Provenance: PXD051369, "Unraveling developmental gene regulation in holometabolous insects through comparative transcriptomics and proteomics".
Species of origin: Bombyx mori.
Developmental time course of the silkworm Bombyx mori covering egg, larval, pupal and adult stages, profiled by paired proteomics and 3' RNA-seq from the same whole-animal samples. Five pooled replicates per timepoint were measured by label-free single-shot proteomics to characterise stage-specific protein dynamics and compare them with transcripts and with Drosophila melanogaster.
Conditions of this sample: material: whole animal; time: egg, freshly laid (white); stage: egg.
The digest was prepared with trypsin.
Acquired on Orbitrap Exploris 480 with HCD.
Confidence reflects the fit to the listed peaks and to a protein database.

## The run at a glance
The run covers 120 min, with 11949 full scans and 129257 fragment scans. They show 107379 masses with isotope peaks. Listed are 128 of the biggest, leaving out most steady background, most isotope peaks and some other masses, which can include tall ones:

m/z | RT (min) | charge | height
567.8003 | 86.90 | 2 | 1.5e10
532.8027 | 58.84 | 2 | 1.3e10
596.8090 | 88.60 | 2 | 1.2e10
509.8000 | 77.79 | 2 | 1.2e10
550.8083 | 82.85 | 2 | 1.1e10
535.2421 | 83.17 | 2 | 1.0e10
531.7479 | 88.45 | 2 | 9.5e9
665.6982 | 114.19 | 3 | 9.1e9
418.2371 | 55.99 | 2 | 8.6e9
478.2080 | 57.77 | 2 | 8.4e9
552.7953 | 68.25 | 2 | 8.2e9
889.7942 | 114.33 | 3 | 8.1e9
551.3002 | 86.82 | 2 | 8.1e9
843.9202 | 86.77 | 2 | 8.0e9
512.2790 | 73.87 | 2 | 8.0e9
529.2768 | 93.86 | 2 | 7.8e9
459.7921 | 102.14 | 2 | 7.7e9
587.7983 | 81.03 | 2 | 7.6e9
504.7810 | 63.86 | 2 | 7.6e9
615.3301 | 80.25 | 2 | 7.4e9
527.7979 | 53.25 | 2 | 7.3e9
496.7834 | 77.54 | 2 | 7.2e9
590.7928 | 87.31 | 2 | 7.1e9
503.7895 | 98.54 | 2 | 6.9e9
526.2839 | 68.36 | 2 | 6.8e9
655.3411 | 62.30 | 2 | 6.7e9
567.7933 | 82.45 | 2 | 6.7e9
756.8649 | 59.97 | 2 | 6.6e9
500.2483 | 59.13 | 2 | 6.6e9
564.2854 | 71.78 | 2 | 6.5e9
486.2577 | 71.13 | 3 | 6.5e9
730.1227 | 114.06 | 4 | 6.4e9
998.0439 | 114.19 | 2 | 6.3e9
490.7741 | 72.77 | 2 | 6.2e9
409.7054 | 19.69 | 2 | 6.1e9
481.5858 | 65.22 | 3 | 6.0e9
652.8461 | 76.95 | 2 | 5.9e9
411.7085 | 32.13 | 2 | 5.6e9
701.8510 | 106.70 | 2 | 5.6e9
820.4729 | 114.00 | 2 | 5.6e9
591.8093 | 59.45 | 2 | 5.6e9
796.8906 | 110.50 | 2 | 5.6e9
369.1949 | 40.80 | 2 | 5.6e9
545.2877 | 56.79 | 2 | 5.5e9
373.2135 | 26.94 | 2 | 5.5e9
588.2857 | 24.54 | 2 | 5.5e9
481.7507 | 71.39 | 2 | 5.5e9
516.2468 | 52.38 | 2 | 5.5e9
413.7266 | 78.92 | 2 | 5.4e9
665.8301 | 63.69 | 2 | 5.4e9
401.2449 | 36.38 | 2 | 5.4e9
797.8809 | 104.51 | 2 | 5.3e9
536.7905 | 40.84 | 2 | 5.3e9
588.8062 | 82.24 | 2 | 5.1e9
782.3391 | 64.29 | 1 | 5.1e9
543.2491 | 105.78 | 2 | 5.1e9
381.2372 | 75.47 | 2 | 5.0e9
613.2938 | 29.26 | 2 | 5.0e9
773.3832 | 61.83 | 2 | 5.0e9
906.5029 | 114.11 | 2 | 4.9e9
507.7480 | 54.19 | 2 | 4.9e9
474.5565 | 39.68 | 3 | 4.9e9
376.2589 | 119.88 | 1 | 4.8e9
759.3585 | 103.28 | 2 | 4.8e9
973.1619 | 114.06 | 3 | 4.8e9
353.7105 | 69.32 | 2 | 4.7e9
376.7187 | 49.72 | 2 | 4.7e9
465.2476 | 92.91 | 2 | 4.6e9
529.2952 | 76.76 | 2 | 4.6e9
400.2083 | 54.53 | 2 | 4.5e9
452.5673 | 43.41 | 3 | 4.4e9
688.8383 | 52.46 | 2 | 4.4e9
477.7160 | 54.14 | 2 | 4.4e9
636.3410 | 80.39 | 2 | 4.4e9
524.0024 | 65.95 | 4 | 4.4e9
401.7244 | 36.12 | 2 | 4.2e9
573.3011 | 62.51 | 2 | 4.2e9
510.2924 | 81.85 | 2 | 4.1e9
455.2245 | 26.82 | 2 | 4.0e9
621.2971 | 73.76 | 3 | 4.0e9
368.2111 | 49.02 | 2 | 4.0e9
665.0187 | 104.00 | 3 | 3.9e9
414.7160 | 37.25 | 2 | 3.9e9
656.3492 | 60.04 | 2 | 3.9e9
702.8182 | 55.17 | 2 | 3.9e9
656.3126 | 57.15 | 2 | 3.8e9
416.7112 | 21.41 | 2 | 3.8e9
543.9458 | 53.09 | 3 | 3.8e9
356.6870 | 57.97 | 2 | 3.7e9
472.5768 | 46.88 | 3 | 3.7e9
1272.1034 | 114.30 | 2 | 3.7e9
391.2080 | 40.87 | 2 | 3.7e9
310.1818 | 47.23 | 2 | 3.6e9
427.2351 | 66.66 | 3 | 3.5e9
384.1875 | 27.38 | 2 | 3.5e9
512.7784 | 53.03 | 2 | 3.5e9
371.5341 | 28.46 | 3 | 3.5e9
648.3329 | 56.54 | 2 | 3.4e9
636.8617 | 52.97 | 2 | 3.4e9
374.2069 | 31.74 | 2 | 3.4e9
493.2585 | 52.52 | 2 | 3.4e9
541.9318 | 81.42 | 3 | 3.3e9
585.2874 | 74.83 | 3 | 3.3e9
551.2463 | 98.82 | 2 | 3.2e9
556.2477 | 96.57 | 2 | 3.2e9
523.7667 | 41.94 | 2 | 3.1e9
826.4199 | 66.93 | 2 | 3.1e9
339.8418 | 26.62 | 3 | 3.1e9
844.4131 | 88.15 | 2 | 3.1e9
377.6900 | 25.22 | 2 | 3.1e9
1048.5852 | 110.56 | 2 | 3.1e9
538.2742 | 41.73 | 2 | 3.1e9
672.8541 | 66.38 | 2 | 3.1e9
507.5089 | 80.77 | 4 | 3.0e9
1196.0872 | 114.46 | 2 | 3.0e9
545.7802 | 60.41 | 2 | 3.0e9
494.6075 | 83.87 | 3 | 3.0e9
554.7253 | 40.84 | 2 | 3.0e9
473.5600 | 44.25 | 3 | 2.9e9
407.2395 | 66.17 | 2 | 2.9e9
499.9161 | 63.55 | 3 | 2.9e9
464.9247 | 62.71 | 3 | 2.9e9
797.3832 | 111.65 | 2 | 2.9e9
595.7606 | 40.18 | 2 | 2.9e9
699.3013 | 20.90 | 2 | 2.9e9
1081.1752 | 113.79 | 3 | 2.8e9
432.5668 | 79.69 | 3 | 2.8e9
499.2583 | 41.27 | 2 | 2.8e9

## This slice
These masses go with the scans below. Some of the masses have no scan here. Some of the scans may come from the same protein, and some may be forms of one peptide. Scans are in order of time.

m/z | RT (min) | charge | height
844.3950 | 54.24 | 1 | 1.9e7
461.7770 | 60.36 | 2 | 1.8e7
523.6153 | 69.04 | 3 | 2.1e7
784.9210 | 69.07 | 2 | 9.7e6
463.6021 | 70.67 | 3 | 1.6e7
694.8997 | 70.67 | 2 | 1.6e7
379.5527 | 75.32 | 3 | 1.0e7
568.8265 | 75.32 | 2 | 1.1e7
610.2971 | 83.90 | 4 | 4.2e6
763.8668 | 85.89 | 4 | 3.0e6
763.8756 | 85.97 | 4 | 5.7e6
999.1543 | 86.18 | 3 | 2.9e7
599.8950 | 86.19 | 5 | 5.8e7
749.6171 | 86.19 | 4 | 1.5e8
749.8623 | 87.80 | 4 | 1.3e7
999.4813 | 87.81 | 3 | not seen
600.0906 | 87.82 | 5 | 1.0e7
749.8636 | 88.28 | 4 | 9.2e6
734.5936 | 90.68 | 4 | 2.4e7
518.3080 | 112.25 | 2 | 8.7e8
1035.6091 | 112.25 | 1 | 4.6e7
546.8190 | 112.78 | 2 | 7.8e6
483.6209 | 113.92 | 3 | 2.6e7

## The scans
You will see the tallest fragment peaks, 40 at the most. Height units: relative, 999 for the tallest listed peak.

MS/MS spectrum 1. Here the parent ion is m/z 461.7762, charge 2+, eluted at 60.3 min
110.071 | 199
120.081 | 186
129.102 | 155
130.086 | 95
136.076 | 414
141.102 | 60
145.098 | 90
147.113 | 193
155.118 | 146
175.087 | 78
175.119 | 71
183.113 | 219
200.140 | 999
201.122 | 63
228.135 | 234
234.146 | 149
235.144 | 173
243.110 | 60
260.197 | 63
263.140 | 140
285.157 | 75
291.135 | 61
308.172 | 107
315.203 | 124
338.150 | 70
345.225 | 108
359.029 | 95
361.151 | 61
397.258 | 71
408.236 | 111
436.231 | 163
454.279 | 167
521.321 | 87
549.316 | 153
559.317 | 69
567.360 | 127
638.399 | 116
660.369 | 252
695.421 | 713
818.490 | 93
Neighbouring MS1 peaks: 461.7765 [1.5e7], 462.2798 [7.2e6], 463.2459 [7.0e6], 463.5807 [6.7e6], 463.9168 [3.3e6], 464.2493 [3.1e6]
Assignment: NLGAIGHLK
Confidence: 99%
Other possibilities: none
From: Apolipophorin protein (I, G1UIS8)
Fragment ions: 110.07 is Imm-H | 129.10 is y(1)-H2O | 130.09 is y(1)-NH3 | 147.11 is y(1) | 200.14 is a(2) | 228.14 is b(2) | 260.20 is y(2) | 285.16 is b(3) | 308.17 is IGH internal | 397.26 is y(3) | 454.28 is y(4) | 567.36 is y(5) | 638.40 is y(6) | 695.42 is y(7)

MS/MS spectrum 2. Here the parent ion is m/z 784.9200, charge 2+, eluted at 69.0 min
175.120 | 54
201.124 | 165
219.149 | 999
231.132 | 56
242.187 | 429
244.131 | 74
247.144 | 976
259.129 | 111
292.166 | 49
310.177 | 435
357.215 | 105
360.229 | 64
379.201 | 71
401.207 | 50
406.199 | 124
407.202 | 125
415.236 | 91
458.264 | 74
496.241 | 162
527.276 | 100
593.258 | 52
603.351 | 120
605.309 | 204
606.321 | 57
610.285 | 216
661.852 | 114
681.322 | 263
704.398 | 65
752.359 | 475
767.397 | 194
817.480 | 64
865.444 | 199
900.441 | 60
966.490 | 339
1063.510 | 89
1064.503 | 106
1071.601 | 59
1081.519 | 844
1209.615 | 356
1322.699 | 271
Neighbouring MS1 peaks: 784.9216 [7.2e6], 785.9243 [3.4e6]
Assignment: FVLKDTIAANGEYK
Confidence: 99%
Other possibilities: none
From: Apolipophorin protein (I, G1UIS8)
Fragment ions: 219.15 is a(2) | 242.19 is LK internal | 244.13 is KD internal | 247.14 is b(2) | 292.17 is y(2)-H2O | 310.18 is y(2) | 357.22 is LKD internal | 360.23 is b(3) | 401.21 is DTIA internal | 458.26 is LKDT internal | 496.24 is y(4) | 593.26 is y(5)-NH3 | 603.35 is b(5) | 605.31 is y(11)²⁺ | 610.29 is y(5) | 661.85 is y(12)²⁺ | 681.32 is y(6) | 704.40 is b(6) | 752.36 is y(7) | 817.48 is b(7) | 865.44 is y(8) | 966.49 is y(9) | 1063.51 is y(10)-H2O | 1081.52 is y(10) | 1209.62 is y(11) | 1322.70 is y(12)

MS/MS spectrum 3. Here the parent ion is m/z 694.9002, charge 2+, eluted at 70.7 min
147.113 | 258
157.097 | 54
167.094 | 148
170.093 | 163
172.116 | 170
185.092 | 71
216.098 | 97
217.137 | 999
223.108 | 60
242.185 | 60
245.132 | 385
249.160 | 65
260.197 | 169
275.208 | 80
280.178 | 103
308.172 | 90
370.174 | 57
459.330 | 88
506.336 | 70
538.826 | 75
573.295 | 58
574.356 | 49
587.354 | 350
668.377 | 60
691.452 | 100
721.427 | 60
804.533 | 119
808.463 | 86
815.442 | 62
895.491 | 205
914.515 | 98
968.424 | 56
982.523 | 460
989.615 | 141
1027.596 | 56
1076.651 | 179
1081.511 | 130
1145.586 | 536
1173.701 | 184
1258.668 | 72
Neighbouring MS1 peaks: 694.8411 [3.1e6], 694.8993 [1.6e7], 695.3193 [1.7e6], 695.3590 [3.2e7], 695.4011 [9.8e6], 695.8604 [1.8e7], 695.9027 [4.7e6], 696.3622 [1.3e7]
Assignment: GGTPSGQLK(+57.02)FVLK
Confidence: 90%
Other possibilities: none
From: Apolipophorin protein (I, G1UIS8)
Fragment ions: 147.11 is y(1) | 216.10 is b(3) | 242.19 is y(2)-H2O | 260.20 is y(2) | 370.17 is PSGQ internal | 506.34 is y(4) | 538.83 is y(9)²⁺ | 587.35 is y(10)²⁺ | 668.38 is PSGQLK(+57.02) internal | 691.45 is y(5) | 804.53 is y(6) | 989.62 is y(8) | 1076.65 is y(9) | 1173.70 is y(10)

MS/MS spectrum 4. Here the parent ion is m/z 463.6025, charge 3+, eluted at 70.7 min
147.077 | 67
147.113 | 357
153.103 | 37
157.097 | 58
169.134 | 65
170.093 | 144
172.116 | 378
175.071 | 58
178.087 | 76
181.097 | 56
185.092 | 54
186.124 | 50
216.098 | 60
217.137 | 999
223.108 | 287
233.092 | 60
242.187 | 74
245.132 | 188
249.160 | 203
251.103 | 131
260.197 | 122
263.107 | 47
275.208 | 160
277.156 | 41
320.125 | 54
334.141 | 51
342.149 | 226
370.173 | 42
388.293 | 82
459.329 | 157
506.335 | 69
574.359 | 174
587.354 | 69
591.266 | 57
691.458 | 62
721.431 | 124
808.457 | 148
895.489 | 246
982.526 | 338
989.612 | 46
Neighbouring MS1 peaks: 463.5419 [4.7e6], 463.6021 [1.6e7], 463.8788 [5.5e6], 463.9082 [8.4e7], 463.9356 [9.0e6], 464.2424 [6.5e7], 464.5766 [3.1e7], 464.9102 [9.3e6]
Assignment: GGTPSGQLK(+57.02)FVLK
Confidence: 40%
Other possibilities: none
From: Apolipophorin protein (I, G1UIS8), if the peptide is right
Fragment ions: 147.11 is y(1) | 216.10 is b(3) | 242.19 is y(2)-H2O | 260.20 is y(2) | 506.34 is y(4) | 587.35 is y(10)²⁺ | 691.46 is y(5) | 989.61 is y(8)

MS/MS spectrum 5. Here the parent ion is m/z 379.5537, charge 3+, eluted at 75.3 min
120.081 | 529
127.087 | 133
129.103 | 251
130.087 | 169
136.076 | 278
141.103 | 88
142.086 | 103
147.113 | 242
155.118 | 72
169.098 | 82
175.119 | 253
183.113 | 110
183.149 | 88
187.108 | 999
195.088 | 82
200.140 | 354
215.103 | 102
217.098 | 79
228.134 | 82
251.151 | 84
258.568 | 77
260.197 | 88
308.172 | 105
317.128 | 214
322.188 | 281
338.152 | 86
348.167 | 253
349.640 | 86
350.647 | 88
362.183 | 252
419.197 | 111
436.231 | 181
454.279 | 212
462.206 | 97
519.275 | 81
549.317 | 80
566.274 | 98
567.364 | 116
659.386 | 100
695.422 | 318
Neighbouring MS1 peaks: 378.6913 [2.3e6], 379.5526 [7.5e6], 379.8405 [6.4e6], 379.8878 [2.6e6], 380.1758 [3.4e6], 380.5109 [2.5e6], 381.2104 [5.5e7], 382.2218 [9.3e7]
Compared with scan 1, the neutral mass is about 214.10 Da heavier. Shared peaks include that scan's y(1), y(2), y(4), y(5) and y(7).
Assignment: DVNLGAIGHLK
Confidence: 99%
Other possibilities: none
From: Apolipophorin protein (I, G1UIS8)
Fragment ions: 129.10 is y(1)-H2O | 130.09 is y(1)-NH3 | 147.11 is y(1) | 187.11 is a(2) | 215.10 is b(2) | 260.20 is y(2) | 308.17 is IGH internal | 454.28 is y(4) | 567.36 is y(5) | 695.42 is y(7)

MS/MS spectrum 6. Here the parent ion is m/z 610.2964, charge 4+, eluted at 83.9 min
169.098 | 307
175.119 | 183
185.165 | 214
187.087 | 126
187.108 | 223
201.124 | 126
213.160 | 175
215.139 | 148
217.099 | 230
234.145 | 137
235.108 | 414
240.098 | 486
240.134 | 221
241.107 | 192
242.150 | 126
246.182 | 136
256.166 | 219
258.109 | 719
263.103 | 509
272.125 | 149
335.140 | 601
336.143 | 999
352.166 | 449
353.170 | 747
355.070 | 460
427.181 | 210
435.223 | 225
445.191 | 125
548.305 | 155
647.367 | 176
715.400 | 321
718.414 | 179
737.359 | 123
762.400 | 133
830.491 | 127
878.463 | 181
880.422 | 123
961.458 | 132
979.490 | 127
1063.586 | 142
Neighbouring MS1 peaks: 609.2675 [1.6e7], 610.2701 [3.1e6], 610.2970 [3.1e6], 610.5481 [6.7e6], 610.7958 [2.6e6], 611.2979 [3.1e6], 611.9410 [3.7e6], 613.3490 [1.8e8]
Assignment: FDVGVVEN(+0.98)THFYSSHAVISNSK
Confidence: 65%
Other possibilities: none
From: Apolipophorin protein (I, G1UIS8), if the peptide is right
Fragment ions: 234.15 is y(2) | 235.11 is a(2) | 263.10 is b(2) | 435.22 is y(4) | 548.31 is y(5) | 647.37 is y(6) | 718.41 is y(7)

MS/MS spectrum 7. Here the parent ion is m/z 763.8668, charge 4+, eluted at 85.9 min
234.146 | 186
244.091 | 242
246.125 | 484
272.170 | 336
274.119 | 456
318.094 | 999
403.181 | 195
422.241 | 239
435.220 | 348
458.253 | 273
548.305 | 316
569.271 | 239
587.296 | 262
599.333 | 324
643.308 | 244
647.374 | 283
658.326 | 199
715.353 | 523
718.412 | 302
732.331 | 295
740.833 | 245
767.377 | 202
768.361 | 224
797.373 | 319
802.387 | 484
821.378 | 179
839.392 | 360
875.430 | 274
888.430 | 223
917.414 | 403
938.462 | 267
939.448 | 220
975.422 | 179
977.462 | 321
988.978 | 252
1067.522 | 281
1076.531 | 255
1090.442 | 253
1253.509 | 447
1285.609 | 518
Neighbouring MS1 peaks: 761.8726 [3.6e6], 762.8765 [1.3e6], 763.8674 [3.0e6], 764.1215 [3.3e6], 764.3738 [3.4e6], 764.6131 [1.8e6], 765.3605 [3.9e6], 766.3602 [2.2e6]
Assignment: SDDIKFDVGVVENTHFYSSH(+57.02)AVISNSK
Confidence: 20%
Other possibilities: SDDIKFDVGVVENTH(+57.02)FYSSHAVISNSK (confidence 15%)
The site of the modification is ambiguous.
From: Apolipophorin protein (I, G1UIS8), if the peptide is right
Fragment ions, assuming the first: 234.15 is y(2) | 318.09 is b(3) | 435.22 is y(4) | 548.31 is y(5) | 647.37 is y(6) | 718.41 is y(7) | 767.38 is y(13)²⁺ | 821.38 is b(7) | 939.45 is y(16)²⁺ | 977.46 is b(9) | 988.98 is y(17)²⁺ | 1076.53 is b(10)

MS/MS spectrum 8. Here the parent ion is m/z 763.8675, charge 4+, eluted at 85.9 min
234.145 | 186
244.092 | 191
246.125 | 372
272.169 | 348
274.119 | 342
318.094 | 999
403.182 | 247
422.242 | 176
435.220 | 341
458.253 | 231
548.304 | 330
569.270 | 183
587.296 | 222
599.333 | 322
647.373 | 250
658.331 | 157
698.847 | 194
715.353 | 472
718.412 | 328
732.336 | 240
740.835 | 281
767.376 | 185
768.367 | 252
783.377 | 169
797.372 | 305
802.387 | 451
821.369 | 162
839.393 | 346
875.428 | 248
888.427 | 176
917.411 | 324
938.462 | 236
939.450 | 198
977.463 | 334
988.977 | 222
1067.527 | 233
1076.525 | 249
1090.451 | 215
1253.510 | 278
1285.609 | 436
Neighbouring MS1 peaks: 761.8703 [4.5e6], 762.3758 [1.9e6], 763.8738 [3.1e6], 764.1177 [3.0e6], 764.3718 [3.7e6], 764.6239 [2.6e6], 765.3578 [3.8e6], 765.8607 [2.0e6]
Assignment: SDDIKFDVGVVENTHFYSSH(+57.02)AVISNSK
Confidence: 30%
Other possibilities: none
From: Apolipophorin protein (I, G1UIS8), if the peptide is right
Fragment ions: 234.15 is y(2) | 318.09 is b(3) | 435.22 is y(4) | 548.30 is y(5) | 647.37 is y(6) | 698.85 is y(12)²⁺ | 718.41 is y(7) | 767.38 is y(13)²⁺ | 821.37 is b(7) | 939.45 is y(16)²⁺ | 977.46 is b(9) | 988.98 is y(17)²⁺ | 1076.53 is b(10)

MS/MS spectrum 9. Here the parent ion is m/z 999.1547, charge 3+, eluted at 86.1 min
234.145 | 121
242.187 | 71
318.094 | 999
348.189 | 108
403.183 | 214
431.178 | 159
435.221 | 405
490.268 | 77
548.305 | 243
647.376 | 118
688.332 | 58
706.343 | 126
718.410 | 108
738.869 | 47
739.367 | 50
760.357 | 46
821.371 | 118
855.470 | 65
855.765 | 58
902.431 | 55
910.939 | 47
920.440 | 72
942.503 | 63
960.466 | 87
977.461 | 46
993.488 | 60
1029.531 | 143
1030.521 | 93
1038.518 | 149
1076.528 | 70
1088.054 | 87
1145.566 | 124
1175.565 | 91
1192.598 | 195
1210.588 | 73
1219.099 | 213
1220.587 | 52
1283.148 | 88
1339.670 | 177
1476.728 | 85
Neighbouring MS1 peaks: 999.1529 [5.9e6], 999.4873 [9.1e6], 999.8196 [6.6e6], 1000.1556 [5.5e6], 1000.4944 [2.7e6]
Assignment: SDDIKFDVGVVENTHFYSSHAVISNSK
Confidence: 99%
Other possibilities: none
From: Apolipophorin protein (I, G1UIS8)
Fragment ions: 234.15 is y(2) | 242.19 is IK internal | 318.09 is b(3) | 348.19 is y(3) | 403.18 is a(4) | 431.18 is b(4) | 435.22 is y(4) | 490.27 is KFDV internal | 548.31 is y(5) | 647.38 is y(6) | 688.33 is b(6)-H2O | 706.34 is b(6) | 718.41 is y(7) | 738.87 is y(13)²⁺ | 739.37 is y(13)²⁺+i | 821.37 is b(7) | 855.47 is y(8) | 902.43 is b(16)²⁺ | 910.94 is y(16)²⁺ | 920.44 is b(8) | 942.50 is y(9) | 960.47 is y(17)²⁺ | 977.46 is b(9) | 993.49 is parent-NH3³⁺ | 1029.53 is y(10) | 1038.52 is y(19)²⁺ | 1076.53 is b(10) | 1088.05 is y(20)²⁺ | 1145.57 is y(21)²⁺ | 1175.57 is y(11)-NH3 | 1192.60 is y(11) | 1210.59 is y(22)-NH3²⁺ | 1219.10 is y(22)²⁺ | 1283.15 is y(23)²⁺ | 1339.67 is y(12) | 1476.73 is y(13)

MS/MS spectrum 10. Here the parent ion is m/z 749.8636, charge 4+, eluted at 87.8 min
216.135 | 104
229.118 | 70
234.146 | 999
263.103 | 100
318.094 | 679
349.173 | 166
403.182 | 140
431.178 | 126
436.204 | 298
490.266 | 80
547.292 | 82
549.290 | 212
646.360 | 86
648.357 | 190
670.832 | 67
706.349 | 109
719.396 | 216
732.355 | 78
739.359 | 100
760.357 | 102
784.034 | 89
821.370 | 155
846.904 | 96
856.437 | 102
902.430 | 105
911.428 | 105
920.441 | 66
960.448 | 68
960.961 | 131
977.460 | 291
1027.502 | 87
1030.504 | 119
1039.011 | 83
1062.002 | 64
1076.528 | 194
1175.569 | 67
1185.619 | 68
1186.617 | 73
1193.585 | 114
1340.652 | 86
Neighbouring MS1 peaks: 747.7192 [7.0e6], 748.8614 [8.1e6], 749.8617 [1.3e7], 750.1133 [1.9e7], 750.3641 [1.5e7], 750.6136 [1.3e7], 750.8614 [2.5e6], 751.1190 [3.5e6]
Compared with scan 9, the neutral mass is about 0.98 Da heavier. Recurring here: that scan's b(4), b(6), b(7), b(8), b(9), b(10), b(16)²⁺ and y(2). Moved by the same mass: that scan's y(3) to 349.17, y(4) to 436.20, y(5) to 549.29, y(6) to 648.36, y(7) to 719.40.
Assignment: SDDIKFDVGVVENTHFYSSHAVISN(+0.98)SK
Confidence: 99%
Other possibilities: none
From: Apolipophorin protein (I, G1UIS8)
Fragment ions: 216.14 is y(2)-H2O | 229.12 is DI internal | 234.15 is y(2) | 263.10 is FD internal | 318.09 is b(3) | 349.17 is y(3) | 403.18 is a(4) | 431.18 is b(4) | 436.20 is y(4) | 490.27 is KFDV internal | 549.29 is y(5) | 648.36 is y(6) | 670.83 is y(12)²⁺ | 706.35 is b(6) | 719.40 is y(7) | 739.36 is y(13)²⁺ | 821.37 is b(7) | 846.90 is y(15)²⁺ | 902.43 is b(16)²⁺ | 911.43 is y(16)²⁺ | 920.44 is b(8) | 960.96 is y(17)²⁺ | 977.46 is b(9) | 1039.01 is y(19)²⁺ | 1062.00 is b(19)-H2O²⁺ | 1076.53 is b(10) | 1175.57 is y(11)-H2O | 1193.59 is y(11) | 1340.65 is y(12)

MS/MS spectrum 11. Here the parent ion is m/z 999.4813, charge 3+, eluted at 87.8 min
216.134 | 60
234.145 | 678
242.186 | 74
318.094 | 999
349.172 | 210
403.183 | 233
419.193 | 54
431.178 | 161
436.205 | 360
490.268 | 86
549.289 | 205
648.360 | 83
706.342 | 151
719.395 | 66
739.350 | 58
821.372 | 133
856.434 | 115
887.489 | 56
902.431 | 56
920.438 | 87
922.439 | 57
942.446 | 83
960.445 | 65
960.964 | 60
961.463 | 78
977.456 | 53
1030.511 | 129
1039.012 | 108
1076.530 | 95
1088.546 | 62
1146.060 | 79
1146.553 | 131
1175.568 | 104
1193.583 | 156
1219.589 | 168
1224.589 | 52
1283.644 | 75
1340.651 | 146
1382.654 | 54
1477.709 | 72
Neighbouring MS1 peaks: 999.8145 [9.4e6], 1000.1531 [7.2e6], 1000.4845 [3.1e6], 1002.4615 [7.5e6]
The same neutral mass as scan 10, in a different charge state and at about the same time. The peaks in common include that scan's y(4), y(5), y(6), y(7), y(11), y(12), y(17)²⁺ and y(19)²⁺.
Assignment: SDDIKFDVGVVENTHFYSSHAVISN(+0.98)SK
Confidence: 99%
Other possibilities: none
From: Apolipophorin protein (I, G1UIS8)
Fragment ions: 216.13 is y(2)-H2O | 234.15 is y(2) | 242.19 is IK internal | 318.09 is b(3) | 349.17 is y(3) | 403.18 is a(4) | 419.19 is FDVG internal | 431.18 is b(4) | 436.21 is y(4) | 490.27 is KFDV internal | 549.29 is y(5) | 648.36 is y(6) | 706.34 is b(6) | 719.40 is y(7) | 821.37 is b(7) | 902.43 is b(16)²⁺ | 920.44 is b(8) | 960.96 is y(17)²⁺ | 961.46 is y(17)²⁺+i | 977.46 is b(9) | 1030.51 is y(10) | 1039.01 is y(19)²⁺ | 1076.53 is b(10) | 1088.55 is y(20)²⁺ | 1146.06 is y(21)²⁺ | 1146.55 is y(21)²⁺+i | 1175.57 is y(11)-H2O | 1193.58 is y(11) | 1219.59 is y(22)²⁺ | 1224.59 is b(22)²⁺ | 1283.64 is y(23)²⁺ | 1340.65 is y(12) | 1477.71 is y(13)

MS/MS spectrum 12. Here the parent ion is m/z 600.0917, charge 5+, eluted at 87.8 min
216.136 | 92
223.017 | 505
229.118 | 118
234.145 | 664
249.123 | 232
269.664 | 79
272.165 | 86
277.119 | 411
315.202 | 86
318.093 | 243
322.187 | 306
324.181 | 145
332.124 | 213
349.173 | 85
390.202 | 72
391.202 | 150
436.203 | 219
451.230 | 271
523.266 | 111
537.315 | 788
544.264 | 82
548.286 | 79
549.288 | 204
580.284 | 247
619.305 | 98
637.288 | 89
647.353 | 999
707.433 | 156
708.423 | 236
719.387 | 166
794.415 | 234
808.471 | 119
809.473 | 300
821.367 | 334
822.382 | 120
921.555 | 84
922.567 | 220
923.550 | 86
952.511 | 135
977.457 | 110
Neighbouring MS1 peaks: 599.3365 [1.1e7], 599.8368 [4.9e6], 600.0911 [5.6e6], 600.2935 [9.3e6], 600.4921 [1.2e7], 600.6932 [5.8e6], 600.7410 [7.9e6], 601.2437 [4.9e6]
The same neutral mass as scan 11, at another charge and at about the same time. The peaks in common include scan 11's b(3), b(7), b(9), y(2), y(3), y(4), y(5) and y(7).
Assignment: SDDIKFDVGVVENTHFYSSHAVISN(+0.98)SK
Confidence: 90%
Other possibilities: none
From: Apolipophorin protein (I, G1UIS8)
Fragment ions: 216.14 is y(2)-H2O | 234.15 is y(2) | 318.09 is b(3) | 349.17 is y(3) | 436.20 is y(4) | 549.29 is y(5) | 719.39 is y(7) | 821.37 is b(7) | 977.46 is b(9)

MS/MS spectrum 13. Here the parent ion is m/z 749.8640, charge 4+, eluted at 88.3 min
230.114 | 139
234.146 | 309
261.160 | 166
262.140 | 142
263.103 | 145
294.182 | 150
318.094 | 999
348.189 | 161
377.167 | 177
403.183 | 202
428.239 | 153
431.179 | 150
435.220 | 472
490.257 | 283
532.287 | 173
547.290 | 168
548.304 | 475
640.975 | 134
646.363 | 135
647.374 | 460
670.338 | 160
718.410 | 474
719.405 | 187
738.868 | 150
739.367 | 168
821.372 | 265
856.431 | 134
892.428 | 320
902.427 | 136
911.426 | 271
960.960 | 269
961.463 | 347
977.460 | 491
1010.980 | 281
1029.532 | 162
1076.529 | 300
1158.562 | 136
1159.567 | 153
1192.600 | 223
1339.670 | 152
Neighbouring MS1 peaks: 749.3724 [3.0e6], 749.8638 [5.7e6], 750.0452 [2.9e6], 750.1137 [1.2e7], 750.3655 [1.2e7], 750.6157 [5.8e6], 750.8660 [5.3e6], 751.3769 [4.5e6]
The same precursor as scan 10. A modification may sit on another residue here, which would move the fragments between the two sites. Recurring here: scan 10's b(3), b(4), b(7), b(9), b(10), y(2), y(16)²⁺ and y(17)²⁺.
Assignment: SDDIKFDVGVVEN(+0.98)THFYSSHAVISNSK
Confidence: 95%
Other possibilities: none
From: Apolipophorin protein (I, G1UIS8)
Fragment ions: 234.15 is y(2) | 263.10 is FD internal | 318.09 is b(3) | 348.19 is y(3) | 403.18 is a(4) | 428.24 is y(8)²⁺ | 431.18 is b(4) | 435.22 is y(4) | 548.30 is y(5) | 640.98 is y(17)³⁺ | 647.37 is y(6) | 670.34 is y(12)²⁺ | 718.41 is y(7) | 738.87 is y(13)²⁺ | 739.37 is y(13)²⁺+i | 821.37 is b(7) | 902.43 is b(8)-H2O | 911.43 is y(16)²⁺ | 960.96 is y(17)²⁺ | 961.46 is y(17)²⁺+i | 977.46 is b(9) | 1029.53 is y(10) | 1076.53 is b(10) | 1158.56 is b(11)-NH3 | 1159.57 is b(11)-NH3+i | 1192.60 is y(11) | 1339.67 is y(12)

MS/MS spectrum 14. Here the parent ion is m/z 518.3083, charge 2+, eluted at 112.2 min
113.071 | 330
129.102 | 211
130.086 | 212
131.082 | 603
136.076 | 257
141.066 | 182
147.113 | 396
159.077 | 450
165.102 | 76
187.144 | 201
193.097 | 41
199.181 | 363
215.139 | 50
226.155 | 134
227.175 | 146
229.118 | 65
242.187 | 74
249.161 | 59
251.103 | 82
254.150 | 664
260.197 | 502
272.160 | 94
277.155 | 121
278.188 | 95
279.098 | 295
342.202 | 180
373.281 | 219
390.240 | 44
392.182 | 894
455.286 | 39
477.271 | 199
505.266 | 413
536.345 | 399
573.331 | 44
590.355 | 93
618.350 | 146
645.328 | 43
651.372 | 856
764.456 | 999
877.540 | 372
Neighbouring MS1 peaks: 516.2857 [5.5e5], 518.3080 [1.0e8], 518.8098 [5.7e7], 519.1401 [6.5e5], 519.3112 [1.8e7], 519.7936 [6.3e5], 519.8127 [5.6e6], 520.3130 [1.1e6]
Assignment: GTLLDYLLK
Confidence: 99%
Other possibilities: none
From: Apolipophorin protein (I, G1UIS8)
Fragment ions: 129.10 is y(1)-H2O | 130.09 is y(1)-NH3 | 131.08 is a(2) | 136.08 is Imm-Y | 141.07 is b(2)-H2O | 147.11 is y(1) | 159.08 is b(2) | 187.14 is TL-CO internal | 199.18 is LL-CO internal | 215.14 is TL internal | 227.18 is LL internal | 229.12 is LD internal | 242.19 is y(2)-H2O | 249.16 is YL-CO internal | 251.10 is DY-CO internal | 254.15 is b(3)-H2O | 260.20 is y(2) | 272.16 is b(3) | 277.16 is YL internal | 279.10 is DY internal | 342.20 is LLD internal | 373.28 is y(3) | 390.24 is YLL internal | 392.18 is LDY internal | 505.27 is LLDY internal | 536.35 is y(4) | 645.33 is b(6)-H2O | 651.37 is y(5) | 764.46 is y(6) | 877.54 is y(7)

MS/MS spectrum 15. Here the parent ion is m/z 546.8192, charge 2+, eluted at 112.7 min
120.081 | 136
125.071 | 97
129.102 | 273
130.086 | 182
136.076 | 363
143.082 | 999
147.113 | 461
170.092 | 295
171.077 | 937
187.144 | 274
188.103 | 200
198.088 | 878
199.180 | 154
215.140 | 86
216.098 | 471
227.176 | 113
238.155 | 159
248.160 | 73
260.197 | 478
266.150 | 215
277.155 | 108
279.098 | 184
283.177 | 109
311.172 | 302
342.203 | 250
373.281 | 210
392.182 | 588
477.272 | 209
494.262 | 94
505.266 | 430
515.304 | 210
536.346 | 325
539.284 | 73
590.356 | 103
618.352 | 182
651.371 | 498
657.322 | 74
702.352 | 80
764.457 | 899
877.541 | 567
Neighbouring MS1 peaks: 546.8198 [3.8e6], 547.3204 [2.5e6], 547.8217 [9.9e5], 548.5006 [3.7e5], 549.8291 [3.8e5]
Against scan 14, the neutral mass is about 57.02 Da heavier. The peaks in common include that scan's y(1), y(2), y(3), y(4), y(5), y(6) and y(7). Shifted by that mass: scan 14's b(2) to 216.10.
Assignment: (+57.02)-GTLLDYLLK
Confidence: 70%
Other possibilities: none
From: Apolipophorin protein (I, G1UIS8), if the peptide is right
Fragment ions: 129.10 is y(1)-H2O | 130.09 is y(1)-NH3 | 136.08 is Imm-Y | 147.11 is y(1) | 187.14 is TL-CO internal | 188.10 is a(2) | 198.09 is b(2)-H2O | 199.18 is LL-CO internal | 215.14 is TL internal | 216.10 is b(2) | 227.18 is LL internal | 260.20 is y(2) | 277.16 is YL internal | 279.10 is DY internal | 311.17 is b(3)-H2O | 342.20 is LLD internal | 373.28 is y(3) | 392.18 is LDY internal | 505.27 is LLDY internal | 536.35 is y(4) | 539.28 is b(5)-H2O | 651.37 is y(5) | 702.35 is b(6)-H2O | 764.46 is y(6) | 877.54 is y(7)

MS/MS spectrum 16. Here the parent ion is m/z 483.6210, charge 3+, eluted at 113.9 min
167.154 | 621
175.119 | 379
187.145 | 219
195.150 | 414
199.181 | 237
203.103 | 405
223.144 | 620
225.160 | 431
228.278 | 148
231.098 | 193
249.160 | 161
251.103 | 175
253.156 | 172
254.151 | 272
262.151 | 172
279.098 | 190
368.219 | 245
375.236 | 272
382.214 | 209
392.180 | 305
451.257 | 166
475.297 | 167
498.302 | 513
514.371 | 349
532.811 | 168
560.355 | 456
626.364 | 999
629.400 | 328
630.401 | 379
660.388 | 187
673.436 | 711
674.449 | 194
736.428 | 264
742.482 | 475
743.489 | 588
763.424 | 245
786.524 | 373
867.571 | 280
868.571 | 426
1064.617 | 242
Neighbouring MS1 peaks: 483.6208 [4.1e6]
Against scan 14, the neutral mass is about 413.24 Da heavier. Shifted by that mass: scan 14's y(1) to 560.36 (y(4) here), y(2) to 673.44 (y(5) here), y(3) to 786.52 (y(6) here), y(5) to 1064.62 (y(8) here).
Assignment: GTLLDYLLK(+57.02)ISR
Confidence: 90%
Other possibilities: none
From: Apolipophorin protein (I, G1UIS8)
Fragment ions: 175.12 is y(1) | 254.15 is b(3)-H2O | 262.15 is y(2) | 375.24 is y(3) | 392.18 is LDY internal | 475.30 is y(7)²⁺ | 532.81 is y(8)²⁺ | 560.36 is y(4) | 673.44 is y(5) | 786.52 is y(6) | 1064.62 is y(8)

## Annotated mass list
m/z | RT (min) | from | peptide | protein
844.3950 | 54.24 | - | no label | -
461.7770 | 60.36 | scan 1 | NLGAIGHLK | I
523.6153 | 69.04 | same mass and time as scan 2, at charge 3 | FVLKDTIAANGEYK | I
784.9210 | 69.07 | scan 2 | FVLKDTIAANGEYK | I
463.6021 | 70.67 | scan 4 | GGTPSGQLK(+57.02)FVLK (only a guess) | I, if the peptide is right
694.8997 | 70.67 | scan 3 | GGTPSGQLK(+57.02)FVLK | I
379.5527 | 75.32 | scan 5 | DVNLGAIGHLK | I
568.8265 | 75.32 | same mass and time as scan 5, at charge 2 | DVNLGAIGHLK | I
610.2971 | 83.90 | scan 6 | FDVGVVEN(+0.98)THFYSSHAVISNSK (uncertain) | I, if the peptide is right
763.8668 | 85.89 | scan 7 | SDDIKFDVGVVENTHFYSSH(+57.02)AVISNSK (only a guess) | I, if the peptide is right
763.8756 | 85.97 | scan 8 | SDDIKFDVGVVENTHFYSSH(+57.02)AVISNSK (only a guess) | I, if the peptide is right
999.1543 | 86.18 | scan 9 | SDDIKFDVGVVENTHFYSSHAVISNSK | I
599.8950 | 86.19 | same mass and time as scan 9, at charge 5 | SDDIKFDVGVVENTHFYSSHAVISNSK | I
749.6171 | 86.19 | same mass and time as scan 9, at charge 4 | SDDIKFDVGVVENTHFYSSHAVISNSK | I
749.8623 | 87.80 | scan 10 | SDDIKFDVGVVENTHFYSSHAVISN(+0.98)SK | I
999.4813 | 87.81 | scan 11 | SDDIKFDVGVVENTHFYSSHAVISN(+0.98)SK | I
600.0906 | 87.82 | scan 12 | SDDIKFDVGVVENTHFYSSHAVISN(+0.98)SK | I
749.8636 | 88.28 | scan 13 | SDDIKFDVGVVEN(+0.98)THFYSSHAVISNSK | I
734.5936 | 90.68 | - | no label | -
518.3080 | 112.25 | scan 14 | GTLLDYLLK | I
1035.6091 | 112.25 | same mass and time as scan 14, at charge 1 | GTLLDYLLK | I
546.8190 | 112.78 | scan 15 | (+57.02)-GTLLDYLLK (uncertain) | I, if the peptide is right
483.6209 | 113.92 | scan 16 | GTLLDYLLK(+57.02)ISR | I

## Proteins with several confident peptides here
- Scans 1, 2, 3, 5, 9, 10, 11, 12, 13, 14 and 16: 7 peptides of Apolipophorin protein (I, G1UIS8). These scans cover residues 1359-1369 and 1376-1437 of its 3317 residues. Scans 4, 6, 7, 8 and 15 may belong here too.